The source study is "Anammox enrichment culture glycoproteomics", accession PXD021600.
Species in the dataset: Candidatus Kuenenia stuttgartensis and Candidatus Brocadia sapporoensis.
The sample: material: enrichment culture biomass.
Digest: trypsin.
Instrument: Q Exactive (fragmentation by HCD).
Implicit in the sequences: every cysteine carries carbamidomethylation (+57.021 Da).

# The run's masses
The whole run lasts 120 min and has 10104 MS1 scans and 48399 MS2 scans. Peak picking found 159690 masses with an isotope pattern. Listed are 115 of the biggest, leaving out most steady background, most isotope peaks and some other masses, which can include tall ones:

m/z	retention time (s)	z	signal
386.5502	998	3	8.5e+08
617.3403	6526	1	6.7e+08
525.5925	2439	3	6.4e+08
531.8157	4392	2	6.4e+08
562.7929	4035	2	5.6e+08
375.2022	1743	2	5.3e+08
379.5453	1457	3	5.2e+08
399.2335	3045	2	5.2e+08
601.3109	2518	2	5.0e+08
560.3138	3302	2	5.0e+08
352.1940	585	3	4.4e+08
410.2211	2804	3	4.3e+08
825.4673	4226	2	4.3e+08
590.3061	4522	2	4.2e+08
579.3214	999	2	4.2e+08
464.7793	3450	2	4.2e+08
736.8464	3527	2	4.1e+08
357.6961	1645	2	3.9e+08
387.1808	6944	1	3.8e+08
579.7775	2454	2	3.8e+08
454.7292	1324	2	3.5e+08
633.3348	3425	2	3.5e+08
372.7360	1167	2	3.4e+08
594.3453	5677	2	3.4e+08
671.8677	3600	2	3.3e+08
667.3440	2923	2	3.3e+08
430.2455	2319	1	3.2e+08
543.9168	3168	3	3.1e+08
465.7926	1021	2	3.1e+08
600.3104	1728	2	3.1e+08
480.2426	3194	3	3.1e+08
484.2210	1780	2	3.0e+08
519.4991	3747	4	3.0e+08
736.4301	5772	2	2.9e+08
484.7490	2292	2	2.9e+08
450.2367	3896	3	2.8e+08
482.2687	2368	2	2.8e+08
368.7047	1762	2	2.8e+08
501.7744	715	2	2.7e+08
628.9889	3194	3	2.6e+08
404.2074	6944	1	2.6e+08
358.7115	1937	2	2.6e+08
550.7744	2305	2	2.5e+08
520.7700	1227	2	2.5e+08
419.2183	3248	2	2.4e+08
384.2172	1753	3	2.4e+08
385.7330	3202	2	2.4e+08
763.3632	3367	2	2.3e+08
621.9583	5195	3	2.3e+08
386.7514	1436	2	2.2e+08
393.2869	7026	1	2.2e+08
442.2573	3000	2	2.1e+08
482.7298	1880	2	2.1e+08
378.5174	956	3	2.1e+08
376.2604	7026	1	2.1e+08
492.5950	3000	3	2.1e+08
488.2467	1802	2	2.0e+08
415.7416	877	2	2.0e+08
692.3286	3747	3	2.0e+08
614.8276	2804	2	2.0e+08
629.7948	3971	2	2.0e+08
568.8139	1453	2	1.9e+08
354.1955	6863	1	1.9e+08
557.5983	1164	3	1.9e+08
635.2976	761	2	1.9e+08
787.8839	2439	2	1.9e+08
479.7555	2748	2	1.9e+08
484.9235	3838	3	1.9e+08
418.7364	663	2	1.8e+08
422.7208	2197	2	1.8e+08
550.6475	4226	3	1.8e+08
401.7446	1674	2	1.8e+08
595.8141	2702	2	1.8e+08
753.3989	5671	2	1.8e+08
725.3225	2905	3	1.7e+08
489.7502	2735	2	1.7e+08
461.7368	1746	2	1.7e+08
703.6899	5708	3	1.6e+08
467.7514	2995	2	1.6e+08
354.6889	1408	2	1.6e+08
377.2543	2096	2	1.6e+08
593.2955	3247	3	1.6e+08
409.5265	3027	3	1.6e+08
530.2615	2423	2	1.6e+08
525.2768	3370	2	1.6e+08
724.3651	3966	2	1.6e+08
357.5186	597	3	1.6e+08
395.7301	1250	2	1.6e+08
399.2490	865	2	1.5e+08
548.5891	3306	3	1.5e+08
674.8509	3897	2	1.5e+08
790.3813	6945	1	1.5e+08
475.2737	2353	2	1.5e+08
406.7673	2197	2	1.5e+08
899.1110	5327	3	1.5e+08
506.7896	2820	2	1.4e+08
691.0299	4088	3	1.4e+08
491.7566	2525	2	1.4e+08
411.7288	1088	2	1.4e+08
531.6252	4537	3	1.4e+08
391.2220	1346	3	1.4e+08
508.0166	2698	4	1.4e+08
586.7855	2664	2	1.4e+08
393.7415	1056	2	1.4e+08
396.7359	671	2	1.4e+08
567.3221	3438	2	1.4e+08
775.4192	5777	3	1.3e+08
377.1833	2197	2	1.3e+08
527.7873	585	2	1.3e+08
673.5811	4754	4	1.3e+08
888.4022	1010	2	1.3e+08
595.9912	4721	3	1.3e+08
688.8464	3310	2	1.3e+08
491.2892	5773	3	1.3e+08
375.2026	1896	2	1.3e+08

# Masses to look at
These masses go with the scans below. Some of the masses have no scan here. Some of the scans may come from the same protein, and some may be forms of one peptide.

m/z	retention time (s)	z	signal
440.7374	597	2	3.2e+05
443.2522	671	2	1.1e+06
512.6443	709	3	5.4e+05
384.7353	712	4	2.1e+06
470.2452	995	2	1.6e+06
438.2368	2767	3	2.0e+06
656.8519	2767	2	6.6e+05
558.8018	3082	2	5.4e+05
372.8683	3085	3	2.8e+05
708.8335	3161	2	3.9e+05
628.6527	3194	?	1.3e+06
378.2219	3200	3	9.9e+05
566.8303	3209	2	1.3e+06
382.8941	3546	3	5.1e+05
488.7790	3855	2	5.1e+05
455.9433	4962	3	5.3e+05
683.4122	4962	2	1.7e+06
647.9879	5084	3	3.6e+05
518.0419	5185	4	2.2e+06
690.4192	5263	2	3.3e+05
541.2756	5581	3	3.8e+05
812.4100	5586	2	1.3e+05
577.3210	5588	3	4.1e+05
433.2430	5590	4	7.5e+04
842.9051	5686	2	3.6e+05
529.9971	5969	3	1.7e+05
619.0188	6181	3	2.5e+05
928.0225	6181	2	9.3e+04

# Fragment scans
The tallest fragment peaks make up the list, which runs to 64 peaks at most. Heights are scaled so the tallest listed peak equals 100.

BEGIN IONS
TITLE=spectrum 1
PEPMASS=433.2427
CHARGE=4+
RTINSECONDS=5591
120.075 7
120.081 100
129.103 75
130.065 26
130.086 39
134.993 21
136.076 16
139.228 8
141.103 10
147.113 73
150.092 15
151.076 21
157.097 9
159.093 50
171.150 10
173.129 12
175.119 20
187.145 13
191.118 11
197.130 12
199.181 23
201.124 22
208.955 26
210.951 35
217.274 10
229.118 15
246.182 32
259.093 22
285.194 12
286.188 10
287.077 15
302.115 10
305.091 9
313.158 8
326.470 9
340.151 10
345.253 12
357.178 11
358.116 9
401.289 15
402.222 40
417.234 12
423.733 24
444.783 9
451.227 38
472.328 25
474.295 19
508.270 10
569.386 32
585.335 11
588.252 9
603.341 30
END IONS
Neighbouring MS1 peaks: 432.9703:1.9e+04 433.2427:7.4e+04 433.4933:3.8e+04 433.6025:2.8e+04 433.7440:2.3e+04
Suggested sequence: KDKEVWDILEEVVK [very likely]
Source protein: DNA-directed RNA polymerase subunit beta' (rpoC, Q1Q127, Kuenenia stuttgartiensis)
Peak labels: 129.103 (y1-H2O), 130.086 (y1-NH3), 147.113 (y1), 159.093 (immonium W), 173.129 (y3++), 246.182 (y2), 345.253 (y3), 451.227 (b7++), 474.295 (y4), 585.335 (y5-H2O), 603.341 (y5)

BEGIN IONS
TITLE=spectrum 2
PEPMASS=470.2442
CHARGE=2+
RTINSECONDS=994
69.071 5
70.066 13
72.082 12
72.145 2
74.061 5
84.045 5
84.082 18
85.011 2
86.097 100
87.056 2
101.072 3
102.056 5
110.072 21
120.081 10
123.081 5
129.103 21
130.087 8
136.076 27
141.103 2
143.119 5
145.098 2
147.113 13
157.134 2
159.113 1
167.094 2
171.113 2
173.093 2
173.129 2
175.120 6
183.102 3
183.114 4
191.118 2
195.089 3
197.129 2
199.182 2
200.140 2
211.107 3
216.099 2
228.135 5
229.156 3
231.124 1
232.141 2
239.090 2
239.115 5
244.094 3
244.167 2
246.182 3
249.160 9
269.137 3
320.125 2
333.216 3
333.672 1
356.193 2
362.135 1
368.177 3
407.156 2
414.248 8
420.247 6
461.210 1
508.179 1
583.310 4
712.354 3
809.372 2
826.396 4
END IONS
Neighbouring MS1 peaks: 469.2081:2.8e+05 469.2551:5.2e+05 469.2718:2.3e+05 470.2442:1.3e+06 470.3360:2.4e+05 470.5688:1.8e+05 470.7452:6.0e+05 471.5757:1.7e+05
Suggested sequence: INEYSSVK [near certain]
Source protein: DNA-directed RNA polymerase subunit beta' (rpoC, Q1Q127, Kuenenia stuttgartiensis)
Peak labels: 72.082 (immonium V), 84.045 (immonium E-H2O), 84.082 (immonium K-NH3), 86.097 (immonium L/I), 87.056 (immonium N), 102.056 (immonium E), 129.103 (y1-H2O), 130.087 (y1-NH3), 136.076 (immonium Y), 147.113 (y1), 200.140 (a2), 211.107 (b2-NH3), 216.099 (int NE-CO), 228.135 (b2), 229.156 (y2-NH3), 244.094 (int NE), 246.182 (y2), 333.216 (y3), 407.156 (int NEY), 420.247 (y4), 583.310 (y5), 712.354 (y6), 809.372 (y7-NH3), 826.396 (y7)

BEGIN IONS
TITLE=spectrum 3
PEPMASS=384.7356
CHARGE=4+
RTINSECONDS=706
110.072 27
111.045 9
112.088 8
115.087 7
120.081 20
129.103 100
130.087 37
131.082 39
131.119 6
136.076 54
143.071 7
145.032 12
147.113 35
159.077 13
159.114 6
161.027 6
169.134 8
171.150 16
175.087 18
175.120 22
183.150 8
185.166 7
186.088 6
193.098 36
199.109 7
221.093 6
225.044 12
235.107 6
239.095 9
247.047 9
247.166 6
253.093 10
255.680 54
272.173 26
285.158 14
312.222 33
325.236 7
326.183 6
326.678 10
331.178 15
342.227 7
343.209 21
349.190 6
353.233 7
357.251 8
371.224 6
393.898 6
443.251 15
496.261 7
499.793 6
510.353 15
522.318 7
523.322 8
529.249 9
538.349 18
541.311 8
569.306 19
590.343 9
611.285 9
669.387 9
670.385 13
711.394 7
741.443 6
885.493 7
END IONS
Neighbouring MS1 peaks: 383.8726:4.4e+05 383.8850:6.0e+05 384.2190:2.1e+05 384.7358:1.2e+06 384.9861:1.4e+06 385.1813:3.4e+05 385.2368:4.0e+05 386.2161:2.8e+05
Suggested sequence: GKRPVLGSNNRPLK [very likely]
Source protein: DNA-directed RNA polymerase subunit beta' (rpoC, Q1Q127, Kuenenia stuttgartiensis)
Peak labels: 112.088 (immonium R-NH3), 129.103 (y1-H2O), 130.087 (y1-NH3), 147.113 (y1), 342.227 (b3), 357.251 (y3), 371.224 (y6++), 393.898 (b11+++), 443.251 (y8++), 499.793 (y9++), 510.353 (a5), 538.349 (b5), 590.343 (b11++), 741.443 (y6), 885.493 (y8)

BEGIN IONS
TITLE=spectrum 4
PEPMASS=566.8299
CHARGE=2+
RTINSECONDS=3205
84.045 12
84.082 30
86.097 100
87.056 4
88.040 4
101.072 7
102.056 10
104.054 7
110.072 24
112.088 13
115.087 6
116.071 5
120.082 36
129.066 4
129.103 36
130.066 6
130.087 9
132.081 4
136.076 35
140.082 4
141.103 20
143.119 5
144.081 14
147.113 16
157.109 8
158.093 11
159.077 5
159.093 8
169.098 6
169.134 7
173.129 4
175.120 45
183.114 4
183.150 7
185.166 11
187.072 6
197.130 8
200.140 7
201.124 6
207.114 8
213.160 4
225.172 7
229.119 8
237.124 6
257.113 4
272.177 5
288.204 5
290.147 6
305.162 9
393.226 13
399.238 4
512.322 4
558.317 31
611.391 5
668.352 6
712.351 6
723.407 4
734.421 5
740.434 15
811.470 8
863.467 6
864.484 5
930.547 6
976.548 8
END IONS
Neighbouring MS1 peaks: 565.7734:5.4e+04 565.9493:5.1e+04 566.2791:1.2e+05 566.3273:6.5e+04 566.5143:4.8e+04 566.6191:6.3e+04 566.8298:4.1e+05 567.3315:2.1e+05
Suggested sequence: RLEIVEAFR [near certain]
Source protein: DNA-directed RNA polymerase subunit beta' (rpoC, Q1Q127, Kuenenia stuttgartiensis)
Peak labels: 84.045 (immonium E-H2O), 86.097 (immonium L/I), 102.056 (immonium E), 112.088 (immonium R-NH3), 120.082 (immonium F), 157.109 (y1-H2O), 158.093 (y1-NH3), 175.120 (y1), 185.166 (int IV-CO), 201.124 (int VE-CO), 213.160 (int IV), 229.119 (int VE), 305.162 (y2-NH3), 393.226 (y3), 399.238 (b3), 512.322 (b4), 558.317 (prec-NH3++), 611.391 (b5), 723.407 (b6-NH3), 734.421 (y6), 740.434 (b6), 811.470 (b7), 863.467 (y7), 976.548 (y8)

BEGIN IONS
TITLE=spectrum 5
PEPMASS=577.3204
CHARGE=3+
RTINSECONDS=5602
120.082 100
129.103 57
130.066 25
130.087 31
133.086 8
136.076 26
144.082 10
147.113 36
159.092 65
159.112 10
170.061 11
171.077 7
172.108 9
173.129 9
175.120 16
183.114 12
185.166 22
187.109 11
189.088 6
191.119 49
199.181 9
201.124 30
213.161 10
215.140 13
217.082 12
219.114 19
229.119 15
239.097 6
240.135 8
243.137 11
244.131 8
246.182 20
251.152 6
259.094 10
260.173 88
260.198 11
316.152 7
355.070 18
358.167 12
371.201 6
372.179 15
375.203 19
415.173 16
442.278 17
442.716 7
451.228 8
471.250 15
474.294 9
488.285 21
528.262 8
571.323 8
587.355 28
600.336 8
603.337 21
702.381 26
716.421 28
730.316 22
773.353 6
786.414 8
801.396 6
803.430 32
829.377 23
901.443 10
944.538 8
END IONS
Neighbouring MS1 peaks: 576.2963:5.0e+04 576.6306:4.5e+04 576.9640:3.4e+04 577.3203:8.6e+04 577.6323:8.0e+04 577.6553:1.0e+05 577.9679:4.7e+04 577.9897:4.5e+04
The same neutral mass as scan 1, in a different charge state and at about the same time. The peaks in common include scan 1's b7++, y1, y2, y3++, y4 and y5.
Suggested sequence: KDKEVWDILEEVVK [near certain]
Source protein: DNA-directed RNA polymerase subunit beta' (rpoC, Q1Q127, Kuenenia stuttgartiensis)
Peak labels: 129.103 (y1-H2O), 130.087 (y1-NH3), 147.113 (y1), 159.092 (immonium W), 173.129 (y3++), 244.131 (b2), 246.182 (y2), 372.179 (int LEE), 442.716 (b7-NH3++), 451.228 (b7++), 471.250 (int DILE), 474.294 (y4), 571.323 (prec-H2O+++), 600.336 (b5), 603.337 (y5), 716.421 (y6), 786.414 (b6), 901.443 (b7), 944.538 (y8)

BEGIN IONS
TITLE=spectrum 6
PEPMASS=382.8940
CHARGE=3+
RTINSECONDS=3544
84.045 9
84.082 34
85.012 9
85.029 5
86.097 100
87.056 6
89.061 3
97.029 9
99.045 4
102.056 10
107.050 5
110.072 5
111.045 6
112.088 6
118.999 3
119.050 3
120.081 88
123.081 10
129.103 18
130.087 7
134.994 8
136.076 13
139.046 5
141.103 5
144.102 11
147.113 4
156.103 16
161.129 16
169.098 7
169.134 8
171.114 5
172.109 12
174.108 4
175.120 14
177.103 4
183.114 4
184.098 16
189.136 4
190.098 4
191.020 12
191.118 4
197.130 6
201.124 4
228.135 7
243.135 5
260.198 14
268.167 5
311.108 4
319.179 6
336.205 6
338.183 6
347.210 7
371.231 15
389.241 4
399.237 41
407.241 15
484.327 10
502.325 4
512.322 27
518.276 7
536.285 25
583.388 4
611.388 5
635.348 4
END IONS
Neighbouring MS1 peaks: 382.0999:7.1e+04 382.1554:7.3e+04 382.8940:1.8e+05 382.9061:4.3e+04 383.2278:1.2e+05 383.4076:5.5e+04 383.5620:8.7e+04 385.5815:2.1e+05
Against scan 4, this peptide measures about 14.01 Da heavier. Recurring here: scan 4's b3, b4 and b5. Shifted by that mass: scan 4's y1 to 189.136, y3 to 407.241.
Suggested sequence: RLEIVEAFR[Methyl] [very likely]
Source protein: DNA-directed RNA polymerase subunit beta' (rpoC, Q1Q127, Kuenenia stuttgartiensis)
Peak labels: 84.045 (immonium E-H2O), 86.097 (immonium L/I), 102.056 (immonium E), 112.088 (immonium R-NH3), 120.081 (immonium F), 172.109 (y1-NH3), 189.136 (y1), 191.118 (b3-H2O++), 243.135 (int LE), 319.179 (y2-NH3), 336.205 (y2), 399.237 (b3), 407.241 (y3), 484.327 (a4), 512.322 (b4), 518.276 (y4-H2O), 536.285 (y4), 611.388 (b5), 635.348 (y5)

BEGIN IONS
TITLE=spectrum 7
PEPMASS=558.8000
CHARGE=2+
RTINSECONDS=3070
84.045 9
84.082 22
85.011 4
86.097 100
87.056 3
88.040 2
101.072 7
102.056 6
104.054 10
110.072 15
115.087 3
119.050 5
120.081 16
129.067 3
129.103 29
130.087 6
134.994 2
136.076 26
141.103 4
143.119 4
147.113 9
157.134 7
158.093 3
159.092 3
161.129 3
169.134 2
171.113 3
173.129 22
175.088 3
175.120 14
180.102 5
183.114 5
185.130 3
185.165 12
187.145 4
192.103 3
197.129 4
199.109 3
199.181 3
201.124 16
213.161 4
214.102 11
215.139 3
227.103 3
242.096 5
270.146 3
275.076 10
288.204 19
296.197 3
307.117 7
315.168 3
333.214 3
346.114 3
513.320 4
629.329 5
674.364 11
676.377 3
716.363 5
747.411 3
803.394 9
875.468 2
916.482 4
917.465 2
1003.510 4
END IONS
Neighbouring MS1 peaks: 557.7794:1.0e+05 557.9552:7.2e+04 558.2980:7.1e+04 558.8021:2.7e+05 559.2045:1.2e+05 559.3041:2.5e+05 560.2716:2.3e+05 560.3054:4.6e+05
Suggested sequence: ISLSSPEDIR [near certain]
Source protein: DNA-directed RNA polymerase subunit beta' (rpoC, Q1Q127, Kuenenia stuttgartiensis)
Peak labels: 84.045 (immonium E-H2O), 86.097 (immonium L/I), 88.040 (immonium D), 102.056 (immonium E), 158.093 (y1-NH3), 173.129 (a2), 175.120 (y1), 183.114 (b2-H2O), 201.124 (b2), 288.204 (y2), 296.197 (b3-H2O), 315.168 (y5++), 629.329 (y5), 716.363 (y6), 803.394 (y7), 916.482 (y8), 1003.510 (y9)

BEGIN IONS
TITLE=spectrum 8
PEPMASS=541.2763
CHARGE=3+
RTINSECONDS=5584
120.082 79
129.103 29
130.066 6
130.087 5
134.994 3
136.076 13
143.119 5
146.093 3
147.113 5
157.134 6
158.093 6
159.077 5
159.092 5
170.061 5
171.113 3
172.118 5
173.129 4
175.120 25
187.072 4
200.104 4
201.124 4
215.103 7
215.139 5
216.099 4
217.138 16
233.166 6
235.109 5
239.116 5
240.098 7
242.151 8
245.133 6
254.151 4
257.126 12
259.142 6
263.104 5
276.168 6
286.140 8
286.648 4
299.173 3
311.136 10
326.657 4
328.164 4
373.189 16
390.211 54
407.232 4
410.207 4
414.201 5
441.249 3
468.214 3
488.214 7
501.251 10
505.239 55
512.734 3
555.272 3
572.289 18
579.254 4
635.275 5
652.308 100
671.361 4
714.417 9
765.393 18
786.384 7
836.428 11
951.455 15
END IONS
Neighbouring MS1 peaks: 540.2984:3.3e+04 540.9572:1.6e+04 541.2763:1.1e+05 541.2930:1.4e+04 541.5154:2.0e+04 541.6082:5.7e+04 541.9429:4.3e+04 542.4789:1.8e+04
Suggested sequence: MLQQAVDALFDNTR [near certain]
Source protein: DNA-directed RNA polymerase subunit beta' (rpoC, Q1Q127, Kuenenia stuttgartiensis)
Peak labels: 120.082 (immonium F), 143.119 (int AV-CO), 158.093 (y1-NH3), 159.077 (int DA-CO), 171.113 (int AV), 175.120 (y1), 187.072 (int DA), 200.104 (int QA), 215.103 (int VD), 216.099 (int NT), 217.138 (a2), 235.109 (int FD-CO), 242.151 (int LQ), 245.133 (b2), 257.126 (int QQ), 259.142 (y2-NH3), 263.104 (int FD), 276.168 (y2), 286.140 (int AVD), 299.173 (int QAV), 326.657 (y5++), 328.164 (int QQA), 373.189 (b3), 390.211 (y3), 410.207 (y7-NH3++), 414.201 (int QAVD), 441.249 (int LQQA), 488.214 (y4-NH3), 501.251 (b4), 505.239 (y4), 572.289 (b5), 635.275 (y5-NH3), 652.308 (y5), 671.361 (b6), 765.393 (y6), 786.384 (b7), 836.428 (y7), 951.455 (y8)

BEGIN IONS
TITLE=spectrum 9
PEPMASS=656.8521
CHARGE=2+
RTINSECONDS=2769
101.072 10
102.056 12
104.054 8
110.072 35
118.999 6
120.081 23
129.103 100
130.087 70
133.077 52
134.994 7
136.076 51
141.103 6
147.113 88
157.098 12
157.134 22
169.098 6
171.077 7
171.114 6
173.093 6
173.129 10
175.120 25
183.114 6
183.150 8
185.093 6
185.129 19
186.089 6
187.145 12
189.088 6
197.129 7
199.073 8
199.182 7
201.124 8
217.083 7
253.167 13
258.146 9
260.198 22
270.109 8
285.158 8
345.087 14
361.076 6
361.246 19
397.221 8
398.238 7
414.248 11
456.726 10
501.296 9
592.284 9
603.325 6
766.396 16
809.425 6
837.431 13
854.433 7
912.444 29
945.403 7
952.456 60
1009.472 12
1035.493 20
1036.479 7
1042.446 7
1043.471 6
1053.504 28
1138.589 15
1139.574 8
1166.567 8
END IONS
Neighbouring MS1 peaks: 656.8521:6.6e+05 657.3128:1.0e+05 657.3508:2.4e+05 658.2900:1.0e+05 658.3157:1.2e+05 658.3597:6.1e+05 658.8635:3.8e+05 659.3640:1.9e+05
Suggested sequence: LREFGYADTIK [near certain]
Source protein: DNA-directed RNA polymerase subunit beta' (rpoC, Q1Q127, Kuenenia stuttgartiensis)
Peak labels: 102.056 (immonium E), 120.081 (immonium F), 129.103 (y1-H2O), 130.087 (y1-NH3), 136.076 (immonium Y), 147.113 (y1), 189.088 (int DT-CO), 199.073 (int DT-H2O), 217.083 (int DT), 253.167 (b2-NH3), 260.198 (y2), 361.246 (y3), 603.325 (b5), 766.396 (b6), 837.431 (b7), 952.456 (b8), 1035.493 (b9-H2O), 1036.479 (b9-NH3), 1053.504 (b9)

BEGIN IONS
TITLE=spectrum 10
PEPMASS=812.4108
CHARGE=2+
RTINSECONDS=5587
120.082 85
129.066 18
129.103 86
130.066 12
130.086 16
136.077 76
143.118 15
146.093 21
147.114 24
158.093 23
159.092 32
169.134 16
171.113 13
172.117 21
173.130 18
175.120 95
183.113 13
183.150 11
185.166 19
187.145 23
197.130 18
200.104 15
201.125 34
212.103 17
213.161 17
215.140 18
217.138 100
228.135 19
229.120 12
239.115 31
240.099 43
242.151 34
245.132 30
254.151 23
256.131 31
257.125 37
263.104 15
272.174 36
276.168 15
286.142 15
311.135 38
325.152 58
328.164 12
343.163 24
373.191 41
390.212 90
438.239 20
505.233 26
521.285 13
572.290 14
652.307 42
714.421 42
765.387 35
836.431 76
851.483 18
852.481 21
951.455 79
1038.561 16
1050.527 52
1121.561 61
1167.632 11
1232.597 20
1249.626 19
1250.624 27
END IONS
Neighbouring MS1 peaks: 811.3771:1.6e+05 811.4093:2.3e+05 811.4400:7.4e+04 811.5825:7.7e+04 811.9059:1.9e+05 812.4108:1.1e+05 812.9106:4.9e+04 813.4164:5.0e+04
Suggested sequence: MLQQAVDALFDNTR picked at isotope +2 [near certain]
Source protein: DNA-directed RNA polymerase subunit beta' (rpoC, Q1Q127, Kuenenia stuttgartiensis)
Peak labels: 120.082 (immonium F), 143.118 (int AV-CO), 158.093 (y1-NH3), 171.113 (int AV), 175.120 (y1), 200.104 (int QA), 217.138 (a2), 242.151 (int LQ), 245.132 (b2), 257.125 (int QQ), 263.104 (int FD), 276.168 (y2), 286.142 (int AVD), 328.164 (int QQA), 373.191 (b3), 390.212 (y3), 505.233 (y4), 572.290 (b5), 652.307 (y5), 765.387 (y6), 836.431 (y7), 951.455 (y8), 1050.527 (y9), 1121.561 (y10), 1232.597 (b11), 1249.626 (y11), 1250.624 (y11 M+1)

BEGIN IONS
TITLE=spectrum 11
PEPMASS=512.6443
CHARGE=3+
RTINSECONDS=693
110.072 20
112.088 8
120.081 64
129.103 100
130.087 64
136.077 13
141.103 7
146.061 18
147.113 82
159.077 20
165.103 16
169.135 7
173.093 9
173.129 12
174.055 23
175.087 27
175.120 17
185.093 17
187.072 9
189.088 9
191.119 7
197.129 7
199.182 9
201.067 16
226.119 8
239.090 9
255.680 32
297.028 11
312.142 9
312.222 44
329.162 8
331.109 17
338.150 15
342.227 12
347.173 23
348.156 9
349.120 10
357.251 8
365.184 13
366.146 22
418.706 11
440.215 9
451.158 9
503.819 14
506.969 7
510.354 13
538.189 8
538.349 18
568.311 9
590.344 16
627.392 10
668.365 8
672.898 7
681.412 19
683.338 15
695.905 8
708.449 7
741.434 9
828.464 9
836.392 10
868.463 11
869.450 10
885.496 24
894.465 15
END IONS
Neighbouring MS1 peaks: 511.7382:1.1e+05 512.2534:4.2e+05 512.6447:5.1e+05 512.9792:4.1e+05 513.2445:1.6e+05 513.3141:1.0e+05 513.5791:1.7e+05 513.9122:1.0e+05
Same neutral mass as scan 3, in a different charge state and at about the same time. The peaks in common include that scan's b3, b5, b11++, y1, y3, y6 and y8.
Suggested sequence: GKRPVLGSNNRPLK [near certain]
Source protein: DNA-directed RNA polymerase subunit beta' (rpoC, Q1Q127, Kuenenia stuttgartiensis)
Peak labels: 112.088 (immonium R-NH3), 129.103 (y1-H2O), 130.087 (y1-NH3), 147.113 (y1), 342.227 (b3), 357.251 (y3), 506.969 (prec-NH3+++), 510.354 (a5), 538.349 (b5), 568.311 (int PVLGSN), 590.344 (b11++), 627.392 (y5), 708.449 (b7), 741.434 (y6), 828.464 (y7), 868.463 (y8-NH3), 885.496 (y8)

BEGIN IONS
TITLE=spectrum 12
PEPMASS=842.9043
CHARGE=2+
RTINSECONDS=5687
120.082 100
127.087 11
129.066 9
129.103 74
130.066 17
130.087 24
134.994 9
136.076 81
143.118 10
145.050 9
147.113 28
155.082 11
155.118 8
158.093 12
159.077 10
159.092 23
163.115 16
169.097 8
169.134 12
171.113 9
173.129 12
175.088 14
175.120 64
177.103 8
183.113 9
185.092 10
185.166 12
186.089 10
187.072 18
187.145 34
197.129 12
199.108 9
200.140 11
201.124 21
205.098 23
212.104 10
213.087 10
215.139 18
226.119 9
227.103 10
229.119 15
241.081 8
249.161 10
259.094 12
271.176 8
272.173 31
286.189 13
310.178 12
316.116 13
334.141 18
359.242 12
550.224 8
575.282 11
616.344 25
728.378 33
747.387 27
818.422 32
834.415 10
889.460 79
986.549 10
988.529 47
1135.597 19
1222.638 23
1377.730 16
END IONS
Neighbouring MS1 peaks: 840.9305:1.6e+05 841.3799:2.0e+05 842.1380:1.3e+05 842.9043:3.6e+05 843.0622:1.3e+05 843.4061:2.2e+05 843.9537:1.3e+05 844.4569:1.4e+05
Suggested sequence: FGEESFVAAMGAEAIR [near certain]
Source protein: DNA-directed RNA polymerase subunit beta' (rpoC, Q1Q127, Kuenenia stuttgartiensis)
Peak labels: 120.082 (immonium F), 158.093 (y1-NH3), 175.120 (y1), 177.103 (a2), 205.098 (b2), 271.176 (y2-NH3), 316.116 (int GEE), 334.141 (b3), 359.242 (y3), 616.344 (y6), 747.387 (y7), 818.422 (y8), 889.460 (y9), 988.529 (y10), 1135.597 (y11), 1222.638 (y12)

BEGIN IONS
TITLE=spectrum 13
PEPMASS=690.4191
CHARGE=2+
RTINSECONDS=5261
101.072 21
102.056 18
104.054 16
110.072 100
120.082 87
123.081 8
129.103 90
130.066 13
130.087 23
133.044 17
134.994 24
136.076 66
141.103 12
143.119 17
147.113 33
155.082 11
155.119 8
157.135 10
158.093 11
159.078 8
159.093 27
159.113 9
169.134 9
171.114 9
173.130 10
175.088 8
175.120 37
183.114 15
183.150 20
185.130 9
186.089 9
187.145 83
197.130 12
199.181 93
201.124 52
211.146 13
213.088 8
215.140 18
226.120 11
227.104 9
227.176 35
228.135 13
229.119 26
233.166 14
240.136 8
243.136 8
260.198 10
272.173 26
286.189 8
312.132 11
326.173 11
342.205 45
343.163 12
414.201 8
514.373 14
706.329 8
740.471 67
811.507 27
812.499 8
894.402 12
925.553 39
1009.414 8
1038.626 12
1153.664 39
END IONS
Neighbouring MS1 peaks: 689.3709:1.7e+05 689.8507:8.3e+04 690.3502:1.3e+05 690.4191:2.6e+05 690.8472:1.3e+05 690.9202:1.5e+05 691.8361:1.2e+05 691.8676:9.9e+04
Suggested sequence: LIDLNAPE[Methyl]VIIR [toss-up]
Source protein: DNA-directed RNA polymerase subunit beta' (rpoC, Q1Q127, Kuenenia stuttgartiensis), if the peptide is right
Peak labels: 158.093 (y1-NH3), 175.120 (y1), 199.181 (a2), 227.176 (b2), 342.205 (b3), 343.163 (int DLN), 414.201 (int DLNA), 740.471 (y6), 811.507 (y7), 925.553 (y8), 1153.664 (y10)

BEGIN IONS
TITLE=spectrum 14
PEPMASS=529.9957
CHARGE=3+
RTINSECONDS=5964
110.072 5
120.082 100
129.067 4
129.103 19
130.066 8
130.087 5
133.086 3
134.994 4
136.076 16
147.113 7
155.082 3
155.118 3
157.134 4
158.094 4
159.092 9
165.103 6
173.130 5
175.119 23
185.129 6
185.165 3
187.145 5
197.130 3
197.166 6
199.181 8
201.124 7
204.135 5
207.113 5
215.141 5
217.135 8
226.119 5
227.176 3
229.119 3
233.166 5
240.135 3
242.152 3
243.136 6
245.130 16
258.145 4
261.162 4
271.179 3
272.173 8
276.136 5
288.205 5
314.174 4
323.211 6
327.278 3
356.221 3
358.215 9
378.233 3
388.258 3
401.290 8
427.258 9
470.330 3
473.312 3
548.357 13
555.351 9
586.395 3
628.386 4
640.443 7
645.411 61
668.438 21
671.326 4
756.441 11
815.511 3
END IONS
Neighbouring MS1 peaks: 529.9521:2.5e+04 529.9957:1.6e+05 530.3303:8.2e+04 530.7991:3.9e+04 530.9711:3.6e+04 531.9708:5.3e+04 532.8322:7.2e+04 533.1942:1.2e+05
Suggested sequence: KIALELFQPFIIR [near certain]
Source protein: DNA-directed RNA polymerase subunit beta' (rpoC, Q1Q127, Kuenenia stuttgartiensis)
Peak labels: 120.082 (immonium F), 157.134 (int IA-CO), 158.094 (y1-NH3), 175.119 (y1), 185.129 (int IA), 199.181 (int II-CO), 215.141 (int LE-CO), 217.135 (int PF-CO), 226.119 (int QP), 227.176 (int II), 233.166 (int LF-CO), 243.136 (int LE), 245.130 (int PF), 261.162 (int LF), 271.179 (y2-NH3), 276.136 (int FQ), 288.205 (y2), 314.174 (int ALE), 323.211 (y5++), 356.221 (int LEL), 358.215 (int PFI), 401.290 (y3), 427.258 (int IALE), 548.357 (y4), 555.351 (b5), 628.386 (y5-NH3), 640.443 (a6), 645.411 (y5), 668.438 (b6), 756.441 (y6-NH3), 815.511 (b7)

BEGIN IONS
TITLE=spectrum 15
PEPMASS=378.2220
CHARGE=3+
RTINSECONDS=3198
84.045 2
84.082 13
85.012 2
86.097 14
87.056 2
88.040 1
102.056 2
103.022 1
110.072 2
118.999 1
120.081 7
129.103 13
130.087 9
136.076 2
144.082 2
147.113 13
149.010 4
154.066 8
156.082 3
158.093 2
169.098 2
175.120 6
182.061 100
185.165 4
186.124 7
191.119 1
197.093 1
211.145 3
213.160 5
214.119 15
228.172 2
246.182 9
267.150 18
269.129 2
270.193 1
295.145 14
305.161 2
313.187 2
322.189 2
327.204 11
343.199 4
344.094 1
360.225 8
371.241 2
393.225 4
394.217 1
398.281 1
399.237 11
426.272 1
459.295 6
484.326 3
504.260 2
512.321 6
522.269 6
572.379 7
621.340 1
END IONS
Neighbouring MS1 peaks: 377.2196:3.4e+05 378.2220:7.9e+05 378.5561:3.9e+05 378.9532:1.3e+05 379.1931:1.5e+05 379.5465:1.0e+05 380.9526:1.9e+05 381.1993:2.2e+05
The same neutral mass as scan 4, in a different charge state and at about the same time. Shared peaks include scan 4's b3, b4, y1 and y3.
Suggested sequence: RLEIVEAFR [near certain]
Source protein: DNA-directed RNA polymerase subunit beta' (rpoC, Q1Q127, Kuenenia stuttgartiensis)
Peak labels: 84.045 (immonium E-H2O), 86.097 (immonium L/I), 102.056 (immonium E), 120.081 (immonium F), 158.093 (y1-NH3), 175.120 (y1), 191.119 (b3-H2O++), 270.193 (b2), 305.161 (y2-NH3), 322.189 (y2), 371.241 (a3), 393.225 (y3), 399.237 (b3), 484.326 (a4), 504.260 (y4-H2O), 512.321 (b4), 522.269 (y4), 621.340 (y5)

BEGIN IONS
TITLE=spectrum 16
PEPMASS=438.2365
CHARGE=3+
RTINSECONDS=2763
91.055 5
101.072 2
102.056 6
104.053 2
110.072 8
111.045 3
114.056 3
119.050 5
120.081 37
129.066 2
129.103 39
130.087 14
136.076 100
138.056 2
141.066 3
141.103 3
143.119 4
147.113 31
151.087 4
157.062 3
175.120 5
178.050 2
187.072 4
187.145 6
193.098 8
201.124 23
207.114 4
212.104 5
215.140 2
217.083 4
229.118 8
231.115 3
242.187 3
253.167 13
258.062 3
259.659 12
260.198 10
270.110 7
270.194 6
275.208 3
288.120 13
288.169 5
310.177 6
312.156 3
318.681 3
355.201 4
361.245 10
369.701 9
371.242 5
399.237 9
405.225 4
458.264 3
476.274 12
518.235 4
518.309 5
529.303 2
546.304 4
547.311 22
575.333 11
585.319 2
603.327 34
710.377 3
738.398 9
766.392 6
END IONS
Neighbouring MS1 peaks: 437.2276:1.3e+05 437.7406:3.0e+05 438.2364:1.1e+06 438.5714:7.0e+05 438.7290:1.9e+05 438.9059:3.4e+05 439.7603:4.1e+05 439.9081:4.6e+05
The same neutral mass as scan 9, in a different charge state and at about the same time. Shared peaks include scan 9's b5, b6, y1, y2 and y3.
Suggested sequence: LREFGYADTIK [near certain]
Source protein: DNA-directed RNA polymerase subunit beta' (rpoC, Q1Q127, Kuenenia stuttgartiensis)
Peak labels: 102.056 (immonium E), 120.081 (immonium F), 129.103 (y1-H2O), 130.087 (y1-NH3), 136.076 (immonium Y), 147.113 (y1), 187.072 (int AD), 187.145 (int TI-CO), 215.140 (int TI), 217.083 (int DT), 242.187 (y2-H2O), 253.167 (b2-NH3), 260.198 (y2), 270.110 (int ADT-H2O), 270.194 (b2), 288.120 (int ADT), 361.245 (y3), 371.242 (a3), 399.237 (b3), 458.264 (y4-H2O), 476.274 (y4), 518.309 (a4), 529.303 (y5-H2O), 546.304 (b4), 547.311 (y5), 575.333 (a5), 585.319 (b5-H2O), 603.327 (b5), 710.377 (y6), 738.398 (a6), 766.392 (b6)

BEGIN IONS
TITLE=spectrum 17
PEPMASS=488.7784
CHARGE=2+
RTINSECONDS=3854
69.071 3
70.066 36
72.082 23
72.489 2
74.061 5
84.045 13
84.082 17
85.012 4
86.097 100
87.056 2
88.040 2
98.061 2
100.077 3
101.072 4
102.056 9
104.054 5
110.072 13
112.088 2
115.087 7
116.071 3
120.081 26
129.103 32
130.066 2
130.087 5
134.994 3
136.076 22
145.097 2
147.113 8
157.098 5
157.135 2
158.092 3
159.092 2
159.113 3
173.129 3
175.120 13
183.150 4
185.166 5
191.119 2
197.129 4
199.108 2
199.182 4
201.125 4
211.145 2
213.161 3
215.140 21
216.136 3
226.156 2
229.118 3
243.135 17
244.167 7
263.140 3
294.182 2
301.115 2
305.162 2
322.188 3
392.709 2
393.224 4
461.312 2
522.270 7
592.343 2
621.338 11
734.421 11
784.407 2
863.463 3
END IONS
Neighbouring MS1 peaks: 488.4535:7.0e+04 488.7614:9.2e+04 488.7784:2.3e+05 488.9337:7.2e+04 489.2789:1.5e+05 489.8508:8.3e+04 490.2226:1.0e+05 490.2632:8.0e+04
Against scan 15, the neutral mass is about 156.10 Da lighter. Recurring here: that scan's y1, y2, y3, y4 and y5. Shifted by that mass: that scan's b3 to 243.135 (b2 here).
Suggested sequence: LEIVEAFR [near certain]
Source protein: DNA-directed RNA polymerase subunit beta' (rpoC, Q1Q127, Kuenenia stuttgartiensis)
Peak labels: 72.082 (immonium V), 84.045 (immonium E-H2O), 86.097 (immonium L/I), 102.056 (immonium E), 112.088 (immonium R-NH3), 120.081 (immonium F), 158.092 (y1-NH3), 175.120 (y1), 185.166 (int IV-CO), 201.125 (int VE-CO), 213.161 (int IV), 215.140 (a2), 229.118 (int VE), 243.135 (b2), 305.162 (y2-NH3), 322.188 (y2), 393.224 (y3), 522.270 (y4), 621.338 (y5), 734.421 (y6), 863.463 (y7)

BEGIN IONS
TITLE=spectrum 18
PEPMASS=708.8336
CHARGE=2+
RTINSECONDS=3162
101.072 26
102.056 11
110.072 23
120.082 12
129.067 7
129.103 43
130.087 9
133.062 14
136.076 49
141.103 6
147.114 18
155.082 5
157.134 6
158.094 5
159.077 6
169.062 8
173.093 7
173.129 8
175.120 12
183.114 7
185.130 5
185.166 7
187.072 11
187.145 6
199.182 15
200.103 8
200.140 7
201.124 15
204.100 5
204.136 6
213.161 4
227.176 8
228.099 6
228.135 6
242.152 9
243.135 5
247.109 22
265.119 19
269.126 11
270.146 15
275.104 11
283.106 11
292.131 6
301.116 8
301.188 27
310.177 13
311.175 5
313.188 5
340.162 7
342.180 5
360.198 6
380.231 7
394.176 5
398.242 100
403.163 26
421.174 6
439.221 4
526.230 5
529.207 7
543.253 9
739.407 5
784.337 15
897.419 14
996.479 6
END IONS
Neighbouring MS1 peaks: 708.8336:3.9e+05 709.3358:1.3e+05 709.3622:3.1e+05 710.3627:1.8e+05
Suggested sequence: EYQVLSEEEYK [near certain]
Source protein: DNA-directed RNA polymerase subunit beta' (rpoC, Q1Q127, Kuenenia stuttgartiensis)
Peak labels: 101.072 (immonium Q), 102.056 (a1), 129.103 (y1-H2O), 130.087 (y1-NH3), 136.076 (immonium Y), 147.114 (y1), 265.119 (a2), 275.104 (b2-H2O), 310.177 (y2), 403.163 (b3-H2O), 421.174 (b3), 439.221 (y3), 784.337 (y6), 897.419 (y7)

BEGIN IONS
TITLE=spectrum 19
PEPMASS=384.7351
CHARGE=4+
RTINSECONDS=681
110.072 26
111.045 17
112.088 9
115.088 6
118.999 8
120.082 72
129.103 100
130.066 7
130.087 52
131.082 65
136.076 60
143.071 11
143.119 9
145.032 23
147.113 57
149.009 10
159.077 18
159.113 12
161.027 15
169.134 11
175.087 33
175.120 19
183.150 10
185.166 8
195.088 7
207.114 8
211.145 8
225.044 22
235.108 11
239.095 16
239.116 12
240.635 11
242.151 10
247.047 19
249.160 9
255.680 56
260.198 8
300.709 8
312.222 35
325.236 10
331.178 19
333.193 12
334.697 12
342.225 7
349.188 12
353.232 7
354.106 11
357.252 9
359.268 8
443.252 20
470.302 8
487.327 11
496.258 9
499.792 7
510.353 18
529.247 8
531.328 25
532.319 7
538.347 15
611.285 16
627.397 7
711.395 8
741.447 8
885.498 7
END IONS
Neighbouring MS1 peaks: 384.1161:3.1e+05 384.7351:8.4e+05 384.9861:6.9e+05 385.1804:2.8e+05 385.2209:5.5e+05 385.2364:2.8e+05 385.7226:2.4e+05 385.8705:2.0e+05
The same neutral mass as scan 11, in a different charge state and at about the same time. Recurring here: that scan's b3, b5, y1, y3, y5, y6 and y8.
Suggested sequence: GKRPVLGSNNRPLK [near certain]
Source protein: DNA-directed RNA polymerase subunit beta' (rpoC, Q1Q127, Kuenenia stuttgartiensis)
Peak labels: 112.088 (immonium R-NH3), 129.103 (y1-H2O), 130.087 (y1-NH3), 147.113 (y1), 260.198 (y2), 342.225 (b3), 357.252 (y3), 443.252 (y8++), 499.792 (y9++), 510.353 (a5), 538.347 (b5), 627.397 (y5), 741.447 (y6), 885.498 (y8)

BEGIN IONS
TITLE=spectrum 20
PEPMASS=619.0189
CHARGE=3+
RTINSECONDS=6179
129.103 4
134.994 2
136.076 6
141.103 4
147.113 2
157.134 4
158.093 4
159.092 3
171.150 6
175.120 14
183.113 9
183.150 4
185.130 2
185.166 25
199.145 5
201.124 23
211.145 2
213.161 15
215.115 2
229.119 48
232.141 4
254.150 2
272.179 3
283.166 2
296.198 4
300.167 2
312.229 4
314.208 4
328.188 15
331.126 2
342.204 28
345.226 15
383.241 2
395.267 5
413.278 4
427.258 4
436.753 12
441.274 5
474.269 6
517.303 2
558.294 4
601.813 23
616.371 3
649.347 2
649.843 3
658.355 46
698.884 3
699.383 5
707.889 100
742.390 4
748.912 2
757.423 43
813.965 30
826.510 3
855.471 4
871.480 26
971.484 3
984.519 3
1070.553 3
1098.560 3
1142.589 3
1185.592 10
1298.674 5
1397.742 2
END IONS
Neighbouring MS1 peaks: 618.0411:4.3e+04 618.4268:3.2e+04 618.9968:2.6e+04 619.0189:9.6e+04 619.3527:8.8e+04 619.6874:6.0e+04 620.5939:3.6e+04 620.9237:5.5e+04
Suggested sequence: IDLVVLSNELREELGR [near certain]
Source protein: DNA-directed RNA polymerase subunit beta' (rpoC, Q1Q127, Kuenenia stuttgartiensis)
Peak labels: 158.093 (y1-NH3), 171.150 (int VV-CO), 175.120 (y1), 185.166 (int LV-CO), 199.145 (int VV), 201.124 (a2), 213.161 (int LV), 215.115 (y2-NH3), 229.119 (b2), 232.141 (y2), 312.229 (int LVV), 314.208 (a3), 328.188 (int DLV), 331.126 (int SNE), 342.204 (b3), 345.226 (y3), 413.278 (a4), 427.258 (int DLVV), 436.753 (y7++), 441.274 (b4), 474.269 (y4), 558.294 (y9++), 601.813 (y10++), 649.347 (y11-H2O++), 649.843 (y11-NH3++), 658.355 (y11++), 698.884 (y12-H2O++), 699.383 (y12-H2O++ M+1), 707.889 (y12++), 742.390 (y6-NH3), 748.912 (y13-NH3++), 757.423 (y13++), 813.965 (y14++), 855.471 (y7-NH3), 871.480 (y15++), 984.519 (y8-NH3), 1098.560 (y9-NH3), 1185.592 (y10-NH3), 1298.674 (y11-NH3), 1397.742 (y12-NH3)

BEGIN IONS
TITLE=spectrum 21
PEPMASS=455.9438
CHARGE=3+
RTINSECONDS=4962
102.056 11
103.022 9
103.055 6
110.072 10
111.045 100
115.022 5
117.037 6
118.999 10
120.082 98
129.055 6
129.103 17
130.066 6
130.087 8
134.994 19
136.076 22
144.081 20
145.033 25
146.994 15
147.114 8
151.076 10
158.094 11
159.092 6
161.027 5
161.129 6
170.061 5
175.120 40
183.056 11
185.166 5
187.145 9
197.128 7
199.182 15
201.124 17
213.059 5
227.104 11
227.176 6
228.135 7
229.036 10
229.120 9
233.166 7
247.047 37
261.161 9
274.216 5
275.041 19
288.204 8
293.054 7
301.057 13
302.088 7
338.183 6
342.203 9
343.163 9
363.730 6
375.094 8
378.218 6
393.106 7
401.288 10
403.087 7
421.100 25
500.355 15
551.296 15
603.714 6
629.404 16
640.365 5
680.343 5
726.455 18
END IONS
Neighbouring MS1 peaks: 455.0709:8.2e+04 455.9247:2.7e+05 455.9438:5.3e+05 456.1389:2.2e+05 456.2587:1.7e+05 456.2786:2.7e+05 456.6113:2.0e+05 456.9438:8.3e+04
Suggested sequence: LIDLNAPEVIIR [near certain]
Source protein: DNA-directed RNA polymerase subunit beta' (rpoC, Q1Q127, Kuenenia stuttgartiensis)
Peak labels: 102.056 (immonium E), 158.094 (y1-NH3), 175.120 (y1), 199.182 (a2), 227.176 (b2), 288.204 (y2), 342.203 (b3), 363.730 (y6++), 401.288 (y3), 500.355 (y4), 629.404 (y5), 640.365 (b6), 726.455 (y6)

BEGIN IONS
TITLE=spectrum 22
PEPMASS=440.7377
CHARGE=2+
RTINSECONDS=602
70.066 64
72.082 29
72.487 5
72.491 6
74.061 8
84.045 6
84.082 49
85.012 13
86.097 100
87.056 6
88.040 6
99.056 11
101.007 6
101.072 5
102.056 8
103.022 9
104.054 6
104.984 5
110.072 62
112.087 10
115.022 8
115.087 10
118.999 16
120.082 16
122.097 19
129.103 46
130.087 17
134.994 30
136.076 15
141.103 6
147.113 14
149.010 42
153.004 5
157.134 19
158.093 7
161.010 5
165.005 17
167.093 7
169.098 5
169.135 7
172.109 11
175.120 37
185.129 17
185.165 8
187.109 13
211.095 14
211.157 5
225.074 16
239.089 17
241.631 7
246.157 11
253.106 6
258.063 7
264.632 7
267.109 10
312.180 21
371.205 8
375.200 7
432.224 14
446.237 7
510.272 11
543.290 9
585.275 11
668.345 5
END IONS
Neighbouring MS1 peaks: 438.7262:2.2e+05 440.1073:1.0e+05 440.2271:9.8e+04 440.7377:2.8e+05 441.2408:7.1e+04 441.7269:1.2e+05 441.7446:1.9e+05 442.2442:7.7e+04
Suggested sequence: no peptide assigned

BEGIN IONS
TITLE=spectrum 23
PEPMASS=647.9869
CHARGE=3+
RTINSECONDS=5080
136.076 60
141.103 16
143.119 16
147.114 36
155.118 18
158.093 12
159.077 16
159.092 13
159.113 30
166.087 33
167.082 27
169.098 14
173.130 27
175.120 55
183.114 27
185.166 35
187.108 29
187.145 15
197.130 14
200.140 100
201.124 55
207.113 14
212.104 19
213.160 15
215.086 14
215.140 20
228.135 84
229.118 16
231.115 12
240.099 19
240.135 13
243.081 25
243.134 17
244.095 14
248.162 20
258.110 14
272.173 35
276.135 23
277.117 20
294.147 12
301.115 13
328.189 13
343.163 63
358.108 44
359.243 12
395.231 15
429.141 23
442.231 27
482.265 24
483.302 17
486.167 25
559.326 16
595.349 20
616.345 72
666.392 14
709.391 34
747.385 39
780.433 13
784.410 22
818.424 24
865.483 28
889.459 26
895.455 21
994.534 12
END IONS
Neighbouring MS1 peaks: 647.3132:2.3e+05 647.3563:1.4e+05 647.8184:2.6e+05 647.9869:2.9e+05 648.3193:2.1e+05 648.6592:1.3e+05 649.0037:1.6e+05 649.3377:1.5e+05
Compared with scan 12, the neutral mass is about 257.14 Da heavier. The peaks in common include that scan's y1, y3, y6, y7, y8 and y9.
Suggested sequence: EKFGEESFVAAMGAEAIR [very likely]
Source protein: DNA-directed RNA polymerase subunit beta' (rpoC, Q1Q127, Kuenenia stuttgartiensis)
Peak labels: 158.093 (y1-NH3), 175.120 (y1), 240.135 (b2-H2O), 359.243 (y3), 559.326 (y5), 616.345 (y6), 747.385 (y7), 818.424 (y8), 889.459 (y9)

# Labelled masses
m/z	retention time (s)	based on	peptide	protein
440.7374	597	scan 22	not assigned	-
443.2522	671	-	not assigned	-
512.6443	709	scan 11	GKRPVLGSNNRPLK	rpoC
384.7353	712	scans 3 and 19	GKRPVLGSNNRPLK	rpoC
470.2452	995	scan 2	INEYSSVK	rpoC
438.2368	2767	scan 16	LREFGYADTIK	rpoC
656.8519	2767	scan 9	LREFGYADTIK	rpoC
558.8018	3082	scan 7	ISLSSPEDIR	rpoC
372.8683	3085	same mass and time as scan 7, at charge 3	ISLSSPEDIR	rpoC
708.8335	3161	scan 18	EYQVLSEEEYK	rpoC
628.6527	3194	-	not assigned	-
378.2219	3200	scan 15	RLEIVEAFR	rpoC
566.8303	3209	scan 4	RLEIVEAFR	rpoC
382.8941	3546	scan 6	RLEIVEAFR[Methyl]	rpoC
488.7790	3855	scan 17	LEIVEAFR	rpoC
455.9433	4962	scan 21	LIDLNAPEVIIR	rpoC
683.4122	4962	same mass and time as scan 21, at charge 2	LIDLNAPEVIIR	rpoC
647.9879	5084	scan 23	EKFGEESFVAAMGAEAIR	rpoC
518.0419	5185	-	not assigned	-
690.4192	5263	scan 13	LIDLNAPE[Methyl]VIIR (uncertain)	rpoC, if the peptide is right
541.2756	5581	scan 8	MLQQAVDALFDNTR	rpoC
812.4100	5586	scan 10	MLQQAVDALFDNTR picked at isotope +2	rpoC
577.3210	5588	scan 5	KDKEVWDILEEVVK	rpoC
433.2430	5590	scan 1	KDKEVWDILEEVVK	rpoC
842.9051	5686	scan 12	FGEESFVAAMGAEAIR	rpoC
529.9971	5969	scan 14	KIALELFQPFIIR	rpoC
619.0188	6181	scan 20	IDLVVLSNELREELGR	rpoC
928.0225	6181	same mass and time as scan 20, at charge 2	IDLVVLSNELREELGR	rpoC

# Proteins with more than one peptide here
- Scans 1, 2, 3, 4, 5, 6, 7, 8, 9, 10, 11, 12, 14, 15, 16, 17, 18, 19, 20, 21 and 23: 14 peptides of DNA-directed RNA polymerase subunit beta' (rpoC, Q1Q127, Kuenenia stuttgartiensis). These scans cover residues 9-26, 151-161, 165-182, 188-203, 216-224, 278-289, 294-321, 367-379, 381-391 and 400-413 of its 1369 residues. Scan 13 may belong here too.